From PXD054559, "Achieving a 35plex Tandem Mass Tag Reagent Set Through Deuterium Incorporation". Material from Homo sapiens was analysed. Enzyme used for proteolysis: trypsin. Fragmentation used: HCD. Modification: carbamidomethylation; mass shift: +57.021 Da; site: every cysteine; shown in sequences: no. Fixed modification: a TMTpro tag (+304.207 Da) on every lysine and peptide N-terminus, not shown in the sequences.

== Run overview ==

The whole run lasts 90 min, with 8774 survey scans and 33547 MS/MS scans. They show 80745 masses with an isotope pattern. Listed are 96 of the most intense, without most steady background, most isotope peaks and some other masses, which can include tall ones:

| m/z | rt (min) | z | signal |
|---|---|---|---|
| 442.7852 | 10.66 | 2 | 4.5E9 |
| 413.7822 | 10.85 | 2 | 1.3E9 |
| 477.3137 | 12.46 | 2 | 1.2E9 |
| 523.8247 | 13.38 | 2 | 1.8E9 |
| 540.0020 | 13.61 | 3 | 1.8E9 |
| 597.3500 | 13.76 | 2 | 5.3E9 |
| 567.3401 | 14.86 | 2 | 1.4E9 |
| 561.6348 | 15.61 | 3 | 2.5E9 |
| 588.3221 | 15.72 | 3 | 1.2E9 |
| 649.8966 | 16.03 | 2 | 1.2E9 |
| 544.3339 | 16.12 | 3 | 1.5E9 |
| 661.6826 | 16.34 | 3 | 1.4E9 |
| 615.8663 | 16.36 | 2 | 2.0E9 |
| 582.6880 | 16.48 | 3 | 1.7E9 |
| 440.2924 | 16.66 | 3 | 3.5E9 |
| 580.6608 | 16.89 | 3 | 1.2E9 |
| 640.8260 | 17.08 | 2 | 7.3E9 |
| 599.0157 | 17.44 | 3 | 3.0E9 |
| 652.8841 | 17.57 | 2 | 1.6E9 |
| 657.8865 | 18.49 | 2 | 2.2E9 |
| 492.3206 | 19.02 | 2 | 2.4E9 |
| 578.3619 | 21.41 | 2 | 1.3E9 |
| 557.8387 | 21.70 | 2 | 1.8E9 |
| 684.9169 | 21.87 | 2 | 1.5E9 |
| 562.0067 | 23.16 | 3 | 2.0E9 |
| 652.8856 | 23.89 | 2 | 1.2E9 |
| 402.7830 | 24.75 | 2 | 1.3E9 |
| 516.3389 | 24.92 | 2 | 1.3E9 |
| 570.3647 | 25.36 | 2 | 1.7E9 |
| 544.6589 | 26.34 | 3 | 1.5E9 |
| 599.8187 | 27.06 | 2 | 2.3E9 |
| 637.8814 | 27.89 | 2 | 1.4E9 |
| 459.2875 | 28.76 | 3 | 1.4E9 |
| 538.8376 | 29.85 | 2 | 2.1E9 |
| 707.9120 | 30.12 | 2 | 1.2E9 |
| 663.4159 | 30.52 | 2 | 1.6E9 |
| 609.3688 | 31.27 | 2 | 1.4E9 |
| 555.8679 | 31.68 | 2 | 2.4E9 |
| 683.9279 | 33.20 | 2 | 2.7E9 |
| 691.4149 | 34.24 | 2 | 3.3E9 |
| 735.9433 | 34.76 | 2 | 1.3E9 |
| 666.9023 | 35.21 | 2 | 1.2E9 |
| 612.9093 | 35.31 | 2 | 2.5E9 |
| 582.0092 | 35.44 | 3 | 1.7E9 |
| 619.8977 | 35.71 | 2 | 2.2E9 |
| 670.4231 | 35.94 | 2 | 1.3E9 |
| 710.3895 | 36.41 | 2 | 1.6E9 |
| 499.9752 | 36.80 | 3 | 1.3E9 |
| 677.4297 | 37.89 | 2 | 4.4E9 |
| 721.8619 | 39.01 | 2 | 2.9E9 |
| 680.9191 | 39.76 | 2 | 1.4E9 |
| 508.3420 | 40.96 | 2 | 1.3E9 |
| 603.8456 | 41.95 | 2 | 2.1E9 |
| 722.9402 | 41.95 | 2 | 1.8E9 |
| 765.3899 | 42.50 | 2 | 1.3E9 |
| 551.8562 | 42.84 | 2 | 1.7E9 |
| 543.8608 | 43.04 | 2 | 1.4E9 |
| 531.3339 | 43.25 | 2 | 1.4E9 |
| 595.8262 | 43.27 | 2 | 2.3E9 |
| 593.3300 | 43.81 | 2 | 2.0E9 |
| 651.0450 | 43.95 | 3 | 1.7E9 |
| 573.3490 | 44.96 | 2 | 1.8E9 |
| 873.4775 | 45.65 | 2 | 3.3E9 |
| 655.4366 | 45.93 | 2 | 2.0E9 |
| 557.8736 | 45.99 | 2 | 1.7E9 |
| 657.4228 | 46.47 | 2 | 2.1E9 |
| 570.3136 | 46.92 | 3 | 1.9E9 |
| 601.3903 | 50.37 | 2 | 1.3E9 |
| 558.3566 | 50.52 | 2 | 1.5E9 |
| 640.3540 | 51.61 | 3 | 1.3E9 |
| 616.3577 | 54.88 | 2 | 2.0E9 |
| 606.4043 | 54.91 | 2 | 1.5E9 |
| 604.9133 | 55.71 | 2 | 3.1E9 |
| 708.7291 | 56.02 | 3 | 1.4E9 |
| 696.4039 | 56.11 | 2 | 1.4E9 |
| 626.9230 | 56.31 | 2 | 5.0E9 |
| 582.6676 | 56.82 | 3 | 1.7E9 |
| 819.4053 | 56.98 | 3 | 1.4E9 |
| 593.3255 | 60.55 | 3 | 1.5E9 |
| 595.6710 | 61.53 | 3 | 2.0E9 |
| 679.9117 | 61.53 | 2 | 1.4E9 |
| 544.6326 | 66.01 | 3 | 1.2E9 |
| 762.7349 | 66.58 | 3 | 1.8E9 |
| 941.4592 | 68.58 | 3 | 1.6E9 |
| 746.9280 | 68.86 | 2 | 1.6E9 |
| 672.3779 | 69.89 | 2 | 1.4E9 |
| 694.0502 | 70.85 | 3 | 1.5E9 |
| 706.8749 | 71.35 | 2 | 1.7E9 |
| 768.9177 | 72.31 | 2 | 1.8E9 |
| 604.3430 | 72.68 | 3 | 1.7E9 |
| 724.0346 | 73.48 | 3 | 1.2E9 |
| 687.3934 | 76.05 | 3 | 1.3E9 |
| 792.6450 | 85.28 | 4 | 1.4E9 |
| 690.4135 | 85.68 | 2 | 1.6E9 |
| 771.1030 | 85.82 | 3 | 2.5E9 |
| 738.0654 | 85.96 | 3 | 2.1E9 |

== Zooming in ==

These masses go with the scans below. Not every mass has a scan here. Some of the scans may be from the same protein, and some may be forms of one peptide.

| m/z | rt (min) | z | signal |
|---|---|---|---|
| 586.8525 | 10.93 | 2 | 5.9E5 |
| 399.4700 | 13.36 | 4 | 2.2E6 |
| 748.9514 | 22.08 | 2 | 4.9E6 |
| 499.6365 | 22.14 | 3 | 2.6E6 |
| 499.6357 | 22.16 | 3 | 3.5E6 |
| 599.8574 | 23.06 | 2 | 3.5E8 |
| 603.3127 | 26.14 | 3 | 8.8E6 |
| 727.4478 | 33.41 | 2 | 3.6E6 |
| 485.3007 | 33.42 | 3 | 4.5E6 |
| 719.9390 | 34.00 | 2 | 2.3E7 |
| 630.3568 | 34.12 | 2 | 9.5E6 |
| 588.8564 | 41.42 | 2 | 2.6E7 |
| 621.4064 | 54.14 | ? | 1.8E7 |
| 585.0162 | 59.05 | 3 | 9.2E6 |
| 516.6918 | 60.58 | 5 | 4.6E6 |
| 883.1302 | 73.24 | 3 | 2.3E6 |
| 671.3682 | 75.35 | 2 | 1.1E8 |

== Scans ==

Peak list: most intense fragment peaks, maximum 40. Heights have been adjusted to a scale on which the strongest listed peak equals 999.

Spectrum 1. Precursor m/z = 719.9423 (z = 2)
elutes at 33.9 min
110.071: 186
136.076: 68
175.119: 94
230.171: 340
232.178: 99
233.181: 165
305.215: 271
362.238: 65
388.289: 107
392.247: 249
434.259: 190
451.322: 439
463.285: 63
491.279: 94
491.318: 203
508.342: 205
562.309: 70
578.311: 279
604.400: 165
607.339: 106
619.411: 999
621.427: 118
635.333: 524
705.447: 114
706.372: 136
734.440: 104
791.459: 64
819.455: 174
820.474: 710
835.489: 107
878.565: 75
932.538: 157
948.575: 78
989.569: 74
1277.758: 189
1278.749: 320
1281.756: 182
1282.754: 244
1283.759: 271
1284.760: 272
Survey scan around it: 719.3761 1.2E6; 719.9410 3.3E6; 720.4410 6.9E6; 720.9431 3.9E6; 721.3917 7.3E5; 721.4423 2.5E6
Possible identities:
* SVLTDPAK	99%
Ions assigned:
110.071: 186 n/a
136.076: 68 n/a
175.119: 94 n/a
230.171: 340 n/a
232.178: 99 n/a
233.181: 165 n/a
305.215: 271 tag ion
362.238: 65 n/a
388.289: 107 n/a
392.247: 249 b1
434.259: 190 n/a
451.322: 439 y1
463.285: 63 n/a
491.279: 94 n/a
491.318: 203 b2
508.342: 205 n/a
562.309: 70 n/a
578.311: 279 n/a
604.400: 165 b3
607.339: 106 n/a
619.411: 999 y3
621.427: 118 n/a
635.333: 524 n/a
705.447: 114 b4
706.372: 136 n/a
734.440: 104 y4
791.459: 64 n/a
819.455: 174 n/a
820.474: 710 b5
835.489: 107 y5
878.565: 75 n/a
932.538: 157 n/a
948.575: 78 y6
989.569: 74 n/a
1277.758: 189 n/a
1278.749: 320 n/a
1281.756: 182 n/a
1282.754: 244 n/a
1283.759: 271 n/a
1284.760: 272 n/a

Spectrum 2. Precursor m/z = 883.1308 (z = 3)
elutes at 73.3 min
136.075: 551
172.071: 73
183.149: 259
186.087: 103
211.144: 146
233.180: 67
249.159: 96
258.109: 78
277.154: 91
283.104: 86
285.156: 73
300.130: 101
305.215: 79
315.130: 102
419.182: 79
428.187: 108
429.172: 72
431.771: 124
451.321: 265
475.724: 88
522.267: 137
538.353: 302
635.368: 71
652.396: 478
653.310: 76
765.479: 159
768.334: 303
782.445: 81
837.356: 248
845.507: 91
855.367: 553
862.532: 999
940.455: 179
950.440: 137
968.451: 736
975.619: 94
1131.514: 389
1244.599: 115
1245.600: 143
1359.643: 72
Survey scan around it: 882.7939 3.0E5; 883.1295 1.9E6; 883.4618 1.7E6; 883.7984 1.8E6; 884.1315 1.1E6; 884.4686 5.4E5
Possible identities:
* GCMDSIYLNGQELPLNSK	99%
Ions assigned:
136.075: 551 imm(Y)
172.071: 73 internal NG
183.149: 259 internal LP-28
186.087: 103 internal GQ
211.144: 146 internal LP
233.180: 67 n/a
249.159: 96 internal IY-28
258.109: 78 internal QE
277.154: 91 internal IY
283.104: 86 n/a
285.156: 73 internal LNG
300.130: 101 internal NGQ
305.215: 79 tag ion
315.130: 102 internal GQE
419.182: 79 n/a
428.187: 108 n/a
429.172: 72 internal NGQE
431.771: 124 y5^2+
451.321: 265 y1
475.724: 88 n/a
522.267: 137 b2
538.353: 302 y2
635.368: 71 y3-17
652.396: 478 y3
653.310: 76 b3
765.479: 159 y4
768.334: 303 b4
782.445: 81 n/a
837.356: 248 b5-18
845.507: 91 y5-17
855.367: 553 b5
862.532: 999 y5
940.455: 179 a6
950.440: 137 b6-18
968.451: 736 b6
975.619: 94 y6
1131.514: 389 b7
1244.599: 115 b8
1245.600: 143 b8 isotope
1359.643: 72 n/a

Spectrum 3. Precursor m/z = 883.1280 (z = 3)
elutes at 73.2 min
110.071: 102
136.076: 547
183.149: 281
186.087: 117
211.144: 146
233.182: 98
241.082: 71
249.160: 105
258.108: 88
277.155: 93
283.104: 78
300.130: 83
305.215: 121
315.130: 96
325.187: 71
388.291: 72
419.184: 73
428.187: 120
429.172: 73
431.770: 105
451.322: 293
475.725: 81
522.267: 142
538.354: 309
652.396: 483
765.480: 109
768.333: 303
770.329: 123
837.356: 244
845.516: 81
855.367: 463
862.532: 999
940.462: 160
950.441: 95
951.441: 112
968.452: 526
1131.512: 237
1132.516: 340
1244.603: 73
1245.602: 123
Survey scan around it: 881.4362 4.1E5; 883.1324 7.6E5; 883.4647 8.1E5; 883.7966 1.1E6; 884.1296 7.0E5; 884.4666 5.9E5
The same precursor as scan 2 and at about the same time. The peaks in common include that scan's b7, b8, y1, y2, y3, y4, y5 and y5^2+.
Possible identities:
* GCMDSIYLNGQELPLNSK	99%
Ions assigned:
110.071: 102 n/a
136.076: 547 imm(Y)
183.149: 281 internal LP-28
186.087: 117 internal GQ
211.144: 146 internal LP
233.182: 98 n/a
241.082: 71 n/a
249.160: 105 internal IY-28
258.108: 88 internal QE
277.155: 93 internal IY
283.104: 78 n/a
300.130: 83 internal NGQ
305.215: 121 tag ion
315.130: 96 internal GQE
325.187: 71 internal PLN
388.291: 72 n/a
419.184: 73 n/a
428.187: 120 n/a
429.172: 73 internal NGQE
431.770: 105 y5^2+
451.322: 293 y1
475.725: 81 n/a
522.267: 142 b2
538.354: 309 y2
652.396: 483 y3
765.480: 109 y4
768.333: 303 b4
770.329: 123 n/a
837.356: 244 b5-18
845.516: 81 n/a
855.367: 463 b5
862.532: 999 y5
940.462: 160 a6
950.441: 95 b6-18
951.441: 112 b6-18 isotope
968.452: 526 b6
1131.512: 237 b7
1132.516: 340 n/a
1244.603: 73 b8
1245.602: 123 n/a

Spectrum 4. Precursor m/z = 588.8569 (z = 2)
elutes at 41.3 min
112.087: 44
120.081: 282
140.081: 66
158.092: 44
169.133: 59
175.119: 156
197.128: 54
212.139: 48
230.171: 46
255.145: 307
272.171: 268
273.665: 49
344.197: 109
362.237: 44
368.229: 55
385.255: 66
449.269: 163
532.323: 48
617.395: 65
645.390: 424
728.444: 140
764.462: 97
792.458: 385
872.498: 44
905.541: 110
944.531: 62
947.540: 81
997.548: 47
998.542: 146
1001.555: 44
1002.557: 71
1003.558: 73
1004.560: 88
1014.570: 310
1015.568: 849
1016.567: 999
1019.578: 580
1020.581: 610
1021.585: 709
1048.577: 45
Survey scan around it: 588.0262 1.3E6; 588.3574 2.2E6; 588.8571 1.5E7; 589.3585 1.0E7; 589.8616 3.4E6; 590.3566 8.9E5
Possible identities:
* GSPVFLPR	99%
Ions assigned:
112.087: 44 imm(R-17)
120.081: 282 imm(F)
140.081: 66 n/a
158.092: 44 y1-17
169.133: 59 n/a
175.119: 156 y1
197.128: 54 n/a
212.139: 48 n/a
230.171: 46 n/a
255.145: 307 y2-17
272.171: 268 y2
273.665: 49 n/a
344.197: 109 internal PVF
362.237: 44 b1
368.229: 55 y3-17
385.255: 66 y3
449.269: 163 b2
532.323: 48 y4
617.395: 65 a4
645.390: 424 b4
728.444: 140 y6
764.462: 97 a5
792.458: 385 b5
872.498: 44 n/a
905.541: 110 b6
944.531: 62 n/a
947.540: 81 n/a
997.548: 47 n/a
998.542: 146 n/a
1001.555: 44 n/a
1002.557: 71 n/a
1003.558: 73 n/a
1004.560: 88 n/a
1014.570: 310 n/a
1015.568: 849 n/a
1016.567: 999 n/a
1019.578: 580 n/a
1020.581: 610 n/a
1021.585: 709 n/a
1048.577: 45 n/a

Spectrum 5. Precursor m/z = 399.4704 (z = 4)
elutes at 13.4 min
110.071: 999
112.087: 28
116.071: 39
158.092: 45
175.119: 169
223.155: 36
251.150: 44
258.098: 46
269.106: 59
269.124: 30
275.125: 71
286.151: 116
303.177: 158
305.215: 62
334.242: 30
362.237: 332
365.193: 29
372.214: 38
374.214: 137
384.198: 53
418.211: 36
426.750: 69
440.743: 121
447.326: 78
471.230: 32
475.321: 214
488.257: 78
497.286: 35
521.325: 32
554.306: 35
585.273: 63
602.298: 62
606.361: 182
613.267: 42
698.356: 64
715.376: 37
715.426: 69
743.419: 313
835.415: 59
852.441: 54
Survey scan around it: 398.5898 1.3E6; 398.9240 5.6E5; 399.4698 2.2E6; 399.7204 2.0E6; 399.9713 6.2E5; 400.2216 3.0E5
Possible identities:
* GLMHHLNNAQR	99%
Ions assigned:
110.071: 999 imm(H)
112.087: 28 imm(R-17)
116.071: 39 n/a
158.092: 45 y1-17
175.119: 169 y1
223.155: 36 internal HL-28
251.150: 44 internal HL
258.098: 46 n/a
269.106: 59 internal MH
269.124: 30 n/a
275.125: 71 internal HH
286.151: 116 y2-17
303.177: 158 y2
305.215: 62 tag ion
334.242: 30 a1
362.237: 332 b1
365.193: 29 internal HLN
372.214: 38 b4^2+
374.214: 137 y3
384.198: 53 n/a
418.211: 36 y7-17^2+
426.750: 69 n/a
440.743: 121 b5^2+
447.326: 78 a2
471.230: 32 y4-17
475.321: 214 b2
488.257: 78 y4
497.286: 35 b6^2+
521.325: 32 n/a
554.306: 35 b7^2+
585.273: 63 y5-17
602.298: 62 y5
606.361: 182 b3
613.267: 42 n/a
698.356: 64 y6-17
715.376: 37 n/a
715.426: 69 a4
743.419: 313 b4
835.415: 59 y7-17
852.441: 54 y7

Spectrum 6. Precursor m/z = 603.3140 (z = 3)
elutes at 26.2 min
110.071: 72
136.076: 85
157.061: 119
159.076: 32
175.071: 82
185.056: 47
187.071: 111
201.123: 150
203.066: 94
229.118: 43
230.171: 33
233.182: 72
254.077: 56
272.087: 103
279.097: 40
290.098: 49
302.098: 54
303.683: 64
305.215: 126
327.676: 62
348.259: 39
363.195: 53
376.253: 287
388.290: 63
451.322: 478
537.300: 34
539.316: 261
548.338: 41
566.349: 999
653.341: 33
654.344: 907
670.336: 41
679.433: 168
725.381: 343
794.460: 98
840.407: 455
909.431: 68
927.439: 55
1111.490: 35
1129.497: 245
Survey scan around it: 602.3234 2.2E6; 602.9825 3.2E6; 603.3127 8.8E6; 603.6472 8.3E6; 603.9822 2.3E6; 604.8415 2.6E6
Possible identities:
* AYDADSSDIDK	99%
Ions assigned:
110.071: 72 n/a
136.076: 85 imm(Y)
157.061: 119 internal SS-18
159.076: 32 internal DA-28
175.071: 82 internal SS
185.056: 47 internal DS-18
187.071: 111 internal DA
201.123: 150 internal DI-28
203.066: 94 internal DS
229.118: 43 internal DI
230.171: 33 n/a
233.182: 72 n/a
254.077: 56 n/a
272.087: 103 internal DSS-18
279.097: 40 internal YD
290.098: 49 internal DSS
302.098: 54 internal DAD
303.683: 64 n/a
305.215: 126 tag ion
327.676: 62 n/a
348.259: 39 a1
363.195: 53 n/a
376.253: 287 b1
388.290: 63 n/a
451.322: 478 y1
537.300: 34 n/a
539.316: 261 b2
548.338: 41 y2-18
566.349: 999 y2
653.341: 33 n/a
654.344: 907 b3
670.336: 41 n/a
679.433: 168 y3
725.381: 343 b4
794.460: 98 y4
840.407: 455 b5
909.431: 68 b6-18
927.439: 55 b6
1111.490: 35 b8-18
1129.497: 245 b8

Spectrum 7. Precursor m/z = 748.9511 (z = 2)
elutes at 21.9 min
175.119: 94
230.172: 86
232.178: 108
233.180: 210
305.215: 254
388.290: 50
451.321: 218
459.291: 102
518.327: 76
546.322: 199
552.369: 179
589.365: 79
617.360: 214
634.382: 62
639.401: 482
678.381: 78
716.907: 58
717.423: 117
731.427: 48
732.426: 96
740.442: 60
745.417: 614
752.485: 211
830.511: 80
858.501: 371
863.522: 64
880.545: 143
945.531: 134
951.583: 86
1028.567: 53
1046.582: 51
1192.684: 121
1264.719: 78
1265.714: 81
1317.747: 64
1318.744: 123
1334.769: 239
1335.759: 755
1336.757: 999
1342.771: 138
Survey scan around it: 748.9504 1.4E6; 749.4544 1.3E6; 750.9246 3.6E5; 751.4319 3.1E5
Possible identities:
* PGSAQISTK	99%
Ions assigned:
175.119: 94 n/a
230.172: 86 n/a
232.178: 108 n/a
233.180: 210 n/a
305.215: 254 tag ion
388.290: 50 n/a
451.321: 218 y1
459.291: 102 b2
518.327: 76 a3
546.322: 199 b3
552.369: 179 y2
589.365: 79 a4
617.360: 214 b4
634.382: 62 n/a
639.401: 482 y3
678.381: 78 n/a
716.907: 58 n/a
717.423: 117 a5
731.427: 48 n/a
732.426: 96 n/a
740.442: 60 p-17^2+
745.417: 614 b5
752.485: 211 y4
830.511: 80 a6
858.501: 371 b6
863.522: 64 y5-17
880.545: 143 y5
945.531: 134 b7
951.583: 86 y6
1028.567: 53 b8-18
1046.582: 51 b8
1192.684: 121 n/a
1264.719: 78 n/a
1265.714: 81 n/a
1317.747: 64 n/a
1318.744: 123 n/a
1334.769: 239 n/a
1335.759: 755 n/a
1336.757: 999 n/a
1342.771: 138 n/a

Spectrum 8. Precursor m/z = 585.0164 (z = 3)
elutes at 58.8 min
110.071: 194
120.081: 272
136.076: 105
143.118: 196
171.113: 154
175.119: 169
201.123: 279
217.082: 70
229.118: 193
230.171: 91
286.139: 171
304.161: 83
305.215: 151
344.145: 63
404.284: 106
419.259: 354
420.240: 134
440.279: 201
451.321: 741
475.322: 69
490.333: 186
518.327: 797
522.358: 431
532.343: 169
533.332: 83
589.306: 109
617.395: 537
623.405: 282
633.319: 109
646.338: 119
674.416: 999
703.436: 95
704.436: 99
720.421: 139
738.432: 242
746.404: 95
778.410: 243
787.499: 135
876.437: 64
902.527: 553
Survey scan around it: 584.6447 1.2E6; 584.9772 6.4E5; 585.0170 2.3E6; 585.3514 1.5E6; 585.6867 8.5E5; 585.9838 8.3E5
Possible identities:
* NVVGIDLDTAK	99%
Ions assigned:
110.071: 194 n/a
120.081: 272 n/a
136.076: 105 n/a
143.118: 196 internal GI-28
171.113: 154 internal GI
175.119: 169 n/a
201.123: 279 internal ID-28
217.082: 70 internal DT
229.118: 193 internal ID
230.171: 91 n/a
286.139: 171 internal GID
304.161: 83 n/a
305.215: 151 tag ion
344.145: 63 internal DLD
404.284: 106 n/a
419.259: 354 b1
420.240: 134 n/a
440.279: 201 n/a
451.321: 741 y1
475.322: 69 n/a
490.333: 186 a2
518.327: 797 b2
522.358: 431 y2
532.343: 169 n/a
533.332: 83 n/a
589.306: 109 n/a
617.395: 537 b3
623.405: 282 y3
633.319: 109 n/a
646.338: 119 n/a
674.416: 999 b4
703.436: 95 n/a
704.436: 99 n/a
720.421: 139 y4-18
738.432: 242 y4
746.404: 95 n/a
778.410: 243 n/a
787.499: 135 b5
876.437: 64 n/a
902.527: 553 b6

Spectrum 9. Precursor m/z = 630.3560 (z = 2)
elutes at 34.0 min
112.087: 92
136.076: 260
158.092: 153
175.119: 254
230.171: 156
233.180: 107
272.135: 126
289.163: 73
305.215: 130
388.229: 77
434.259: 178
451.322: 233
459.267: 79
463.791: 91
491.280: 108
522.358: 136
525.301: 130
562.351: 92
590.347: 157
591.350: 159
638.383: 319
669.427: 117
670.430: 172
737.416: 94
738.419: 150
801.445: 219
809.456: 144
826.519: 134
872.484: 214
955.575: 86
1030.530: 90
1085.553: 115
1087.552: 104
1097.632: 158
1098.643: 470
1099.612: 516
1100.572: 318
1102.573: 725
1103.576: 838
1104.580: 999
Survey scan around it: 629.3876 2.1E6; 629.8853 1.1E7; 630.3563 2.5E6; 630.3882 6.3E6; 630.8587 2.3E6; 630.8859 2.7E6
Possible identities:
* GYLYAVGGR	99%
Ions assigned:
112.087: 92 imm(R-17)
136.076: 260 imm(Y)
158.092: 153 y1-17
175.119: 254 y1
230.171: 156 n/a
233.180: 107 n/a
272.135: 126 y3-17
289.163: 73 y3
305.215: 130 tag ion
388.229: 77 y4
434.259: 178 n/a
451.322: 233 n/a
459.267: 79 y5
463.791: 91 n/a
491.280: 108 n/a
522.358: 136 n/a
525.301: 130 b2
562.351: 92 n/a
590.347: 157 n/a
591.350: 159 n/a
638.383: 319 b3
669.427: 117 n/a
670.430: 172 n/a
737.416: 94 n/a
738.419: 150 n/a
801.445: 219 b4
809.456: 144 n/a
826.519: 134 n/a
872.484: 214 b5
955.575: 86 n/a
1030.530: 90 n/a
1085.553: 115 n/a
1087.552: 104 n/a
1097.632: 158 n/a
1098.643: 470 n/a
1099.612: 516 n/a
1100.572: 318 n/a
1102.573: 725 n/a
1103.576: 838 n/a
1104.580: 999 n/a

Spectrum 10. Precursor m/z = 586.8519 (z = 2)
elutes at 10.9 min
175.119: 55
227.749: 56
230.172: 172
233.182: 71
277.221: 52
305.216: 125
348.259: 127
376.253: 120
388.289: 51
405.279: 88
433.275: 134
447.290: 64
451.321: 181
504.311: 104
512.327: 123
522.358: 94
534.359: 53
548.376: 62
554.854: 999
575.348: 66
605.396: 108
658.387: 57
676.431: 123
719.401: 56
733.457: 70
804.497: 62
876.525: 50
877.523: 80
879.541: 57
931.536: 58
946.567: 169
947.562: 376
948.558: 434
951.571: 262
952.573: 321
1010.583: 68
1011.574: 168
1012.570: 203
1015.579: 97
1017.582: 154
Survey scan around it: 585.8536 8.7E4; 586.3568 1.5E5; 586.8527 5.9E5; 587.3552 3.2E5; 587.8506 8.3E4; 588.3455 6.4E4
Possible identities: unassigned

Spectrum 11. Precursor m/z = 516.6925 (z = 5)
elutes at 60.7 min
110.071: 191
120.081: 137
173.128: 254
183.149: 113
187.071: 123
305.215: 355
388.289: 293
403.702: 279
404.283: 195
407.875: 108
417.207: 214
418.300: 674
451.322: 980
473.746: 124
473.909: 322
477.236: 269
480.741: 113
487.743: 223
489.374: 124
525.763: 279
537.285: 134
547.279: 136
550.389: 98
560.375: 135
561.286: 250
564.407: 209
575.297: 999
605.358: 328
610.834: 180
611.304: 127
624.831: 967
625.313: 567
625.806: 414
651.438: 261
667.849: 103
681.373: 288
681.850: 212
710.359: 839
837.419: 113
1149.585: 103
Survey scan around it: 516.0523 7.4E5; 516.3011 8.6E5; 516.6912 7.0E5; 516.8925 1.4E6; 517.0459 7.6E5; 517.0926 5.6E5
Possible identities:
* EHHEHFQIGPLGEISLK	99%
Ions assigned:
110.071: 191 imm(H)
120.081: 137 imm(F)
173.128: 254 n/a
183.149: 113 n/a
187.071: 123 n/a
305.215: 355 tag ion
388.289: 293 n/a
403.702: 279 n/a
404.283: 195 n/a
407.875: 108 n/a
417.207: 214 b7^3+
418.300: 674 n/a
451.322: 980 y1
473.746: 124 n/a
473.909: 322 b9^3+
477.236: 269 n/a
480.741: 113 n/a
487.743: 223 b5^2+
489.374: 124 n/a
525.763: 279 n/a
537.285: 134 n/a
547.279: 136 n/a
550.389: 98 n/a
560.375: 135 n/a
561.286: 250 n/a
564.407: 209 y2
575.297: 999 n/a
605.358: 328 n/a
610.834: 180 n/a
611.304: 127 n/a
624.831: 967 n/a
625.313: 567 b7^2+
625.806: 414 n/a
651.438: 261 y3
667.849: 103 n/a
681.373: 288 n/a
681.850: 212 b8^2+
710.359: 839 b9^2+
837.419: 113 b4
1149.585: 103 n/a

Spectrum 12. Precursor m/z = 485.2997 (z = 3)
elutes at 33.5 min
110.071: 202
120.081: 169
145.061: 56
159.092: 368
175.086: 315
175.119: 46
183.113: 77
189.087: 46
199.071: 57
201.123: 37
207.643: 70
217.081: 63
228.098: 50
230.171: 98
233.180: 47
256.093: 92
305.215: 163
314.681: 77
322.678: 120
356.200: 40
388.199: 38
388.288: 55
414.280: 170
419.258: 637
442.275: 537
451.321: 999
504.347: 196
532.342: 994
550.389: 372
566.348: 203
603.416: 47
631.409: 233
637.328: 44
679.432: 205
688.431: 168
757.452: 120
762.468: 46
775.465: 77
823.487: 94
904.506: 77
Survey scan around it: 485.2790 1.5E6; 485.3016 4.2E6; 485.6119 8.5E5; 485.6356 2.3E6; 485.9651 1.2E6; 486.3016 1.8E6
Possible identities:
* NLVGSEVK	99%
Ions assigned:
110.071: 202 n/a
120.081: 169 n/a
145.061: 56 internal GS
159.092: 368 n/a
175.086: 315 n/a
175.119: 46 n/a
183.113: 77 n/a
189.087: 46 internal SE-28
199.071: 57 internal SE-18
201.123: 37 n/a
207.643: 70 n/a
217.081: 63 internal SE
228.098: 50 n/a
230.171: 98 n/a
233.180: 47 n/a
256.093: 92 n/a
305.215: 163 tag ion
314.681: 77 n/a
322.678: 120 n/a
356.200: 40 n/a
388.199: 38 n/a
388.288: 55 n/a
414.280: 170 n/a
419.258: 637 b1
442.275: 537 n/a
451.321: 999 y1
504.347: 196 a2
532.342: 994 b2
550.389: 372 y2
566.348: 203 n/a
603.416: 47 a3
631.409: 233 b3
637.328: 44 n/a
679.432: 205 y3
688.431: 168 b4
757.452: 120 b5-18
762.468: 46 n/a
775.465: 77 b5
823.487: 94 y5
904.506: 77 b6

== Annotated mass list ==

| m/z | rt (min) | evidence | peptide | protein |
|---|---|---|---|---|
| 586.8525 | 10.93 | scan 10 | not assigned | - |
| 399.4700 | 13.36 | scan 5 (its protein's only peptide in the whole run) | GLMHHLNNAQR | MEF2D (rests on one peptide) |
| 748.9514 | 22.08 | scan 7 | PGSAQISTK | FAT1 |
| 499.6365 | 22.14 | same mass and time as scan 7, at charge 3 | PGSAQISTK | FAT1 |
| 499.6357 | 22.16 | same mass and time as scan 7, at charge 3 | PGSAQISTK | FAT1 |
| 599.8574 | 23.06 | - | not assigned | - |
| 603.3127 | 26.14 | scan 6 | AYDADSSDIDK | FAT1 |
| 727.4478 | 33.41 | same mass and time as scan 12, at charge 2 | NLVGSEVK | KDM3A |
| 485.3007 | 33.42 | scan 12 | NLVGSEVK | KDM3A |
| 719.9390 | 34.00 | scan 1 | SVLTDPAK | KDM3A |
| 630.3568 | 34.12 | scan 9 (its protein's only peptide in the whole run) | GYLYAVGGR | KLHL13 (rests on one peptide) |
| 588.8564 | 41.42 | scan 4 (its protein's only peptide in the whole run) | GSPVFLPR | CDK12 (rests on one peptide) |
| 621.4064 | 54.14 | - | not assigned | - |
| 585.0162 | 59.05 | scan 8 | NVVGIDLDTAK | KDM3A |
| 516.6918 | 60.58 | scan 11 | EHHEHFQIGPLGEISLK | FAT1 |
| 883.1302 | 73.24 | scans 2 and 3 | GCMDSIYLNGQELPLNSK | FAT1 |
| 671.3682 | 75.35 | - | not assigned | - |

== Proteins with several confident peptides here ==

- Scans 1, 8 and 12: 3 peptides of Lysine-specific demethylase 3A (KDM3A, Q9Y4C1). These scans cover residues 189-196, 512-519 and 609-619 of its 1321 residues.
- Scans 2, 3, 6, 7 and 11: 4 peptides of Protocadherin Fat 1 (FAT1, Q14517). These scans cover residues 2122-2138, 2414-2424, 3701-3709 and 3975-3992 of its 4588 residues.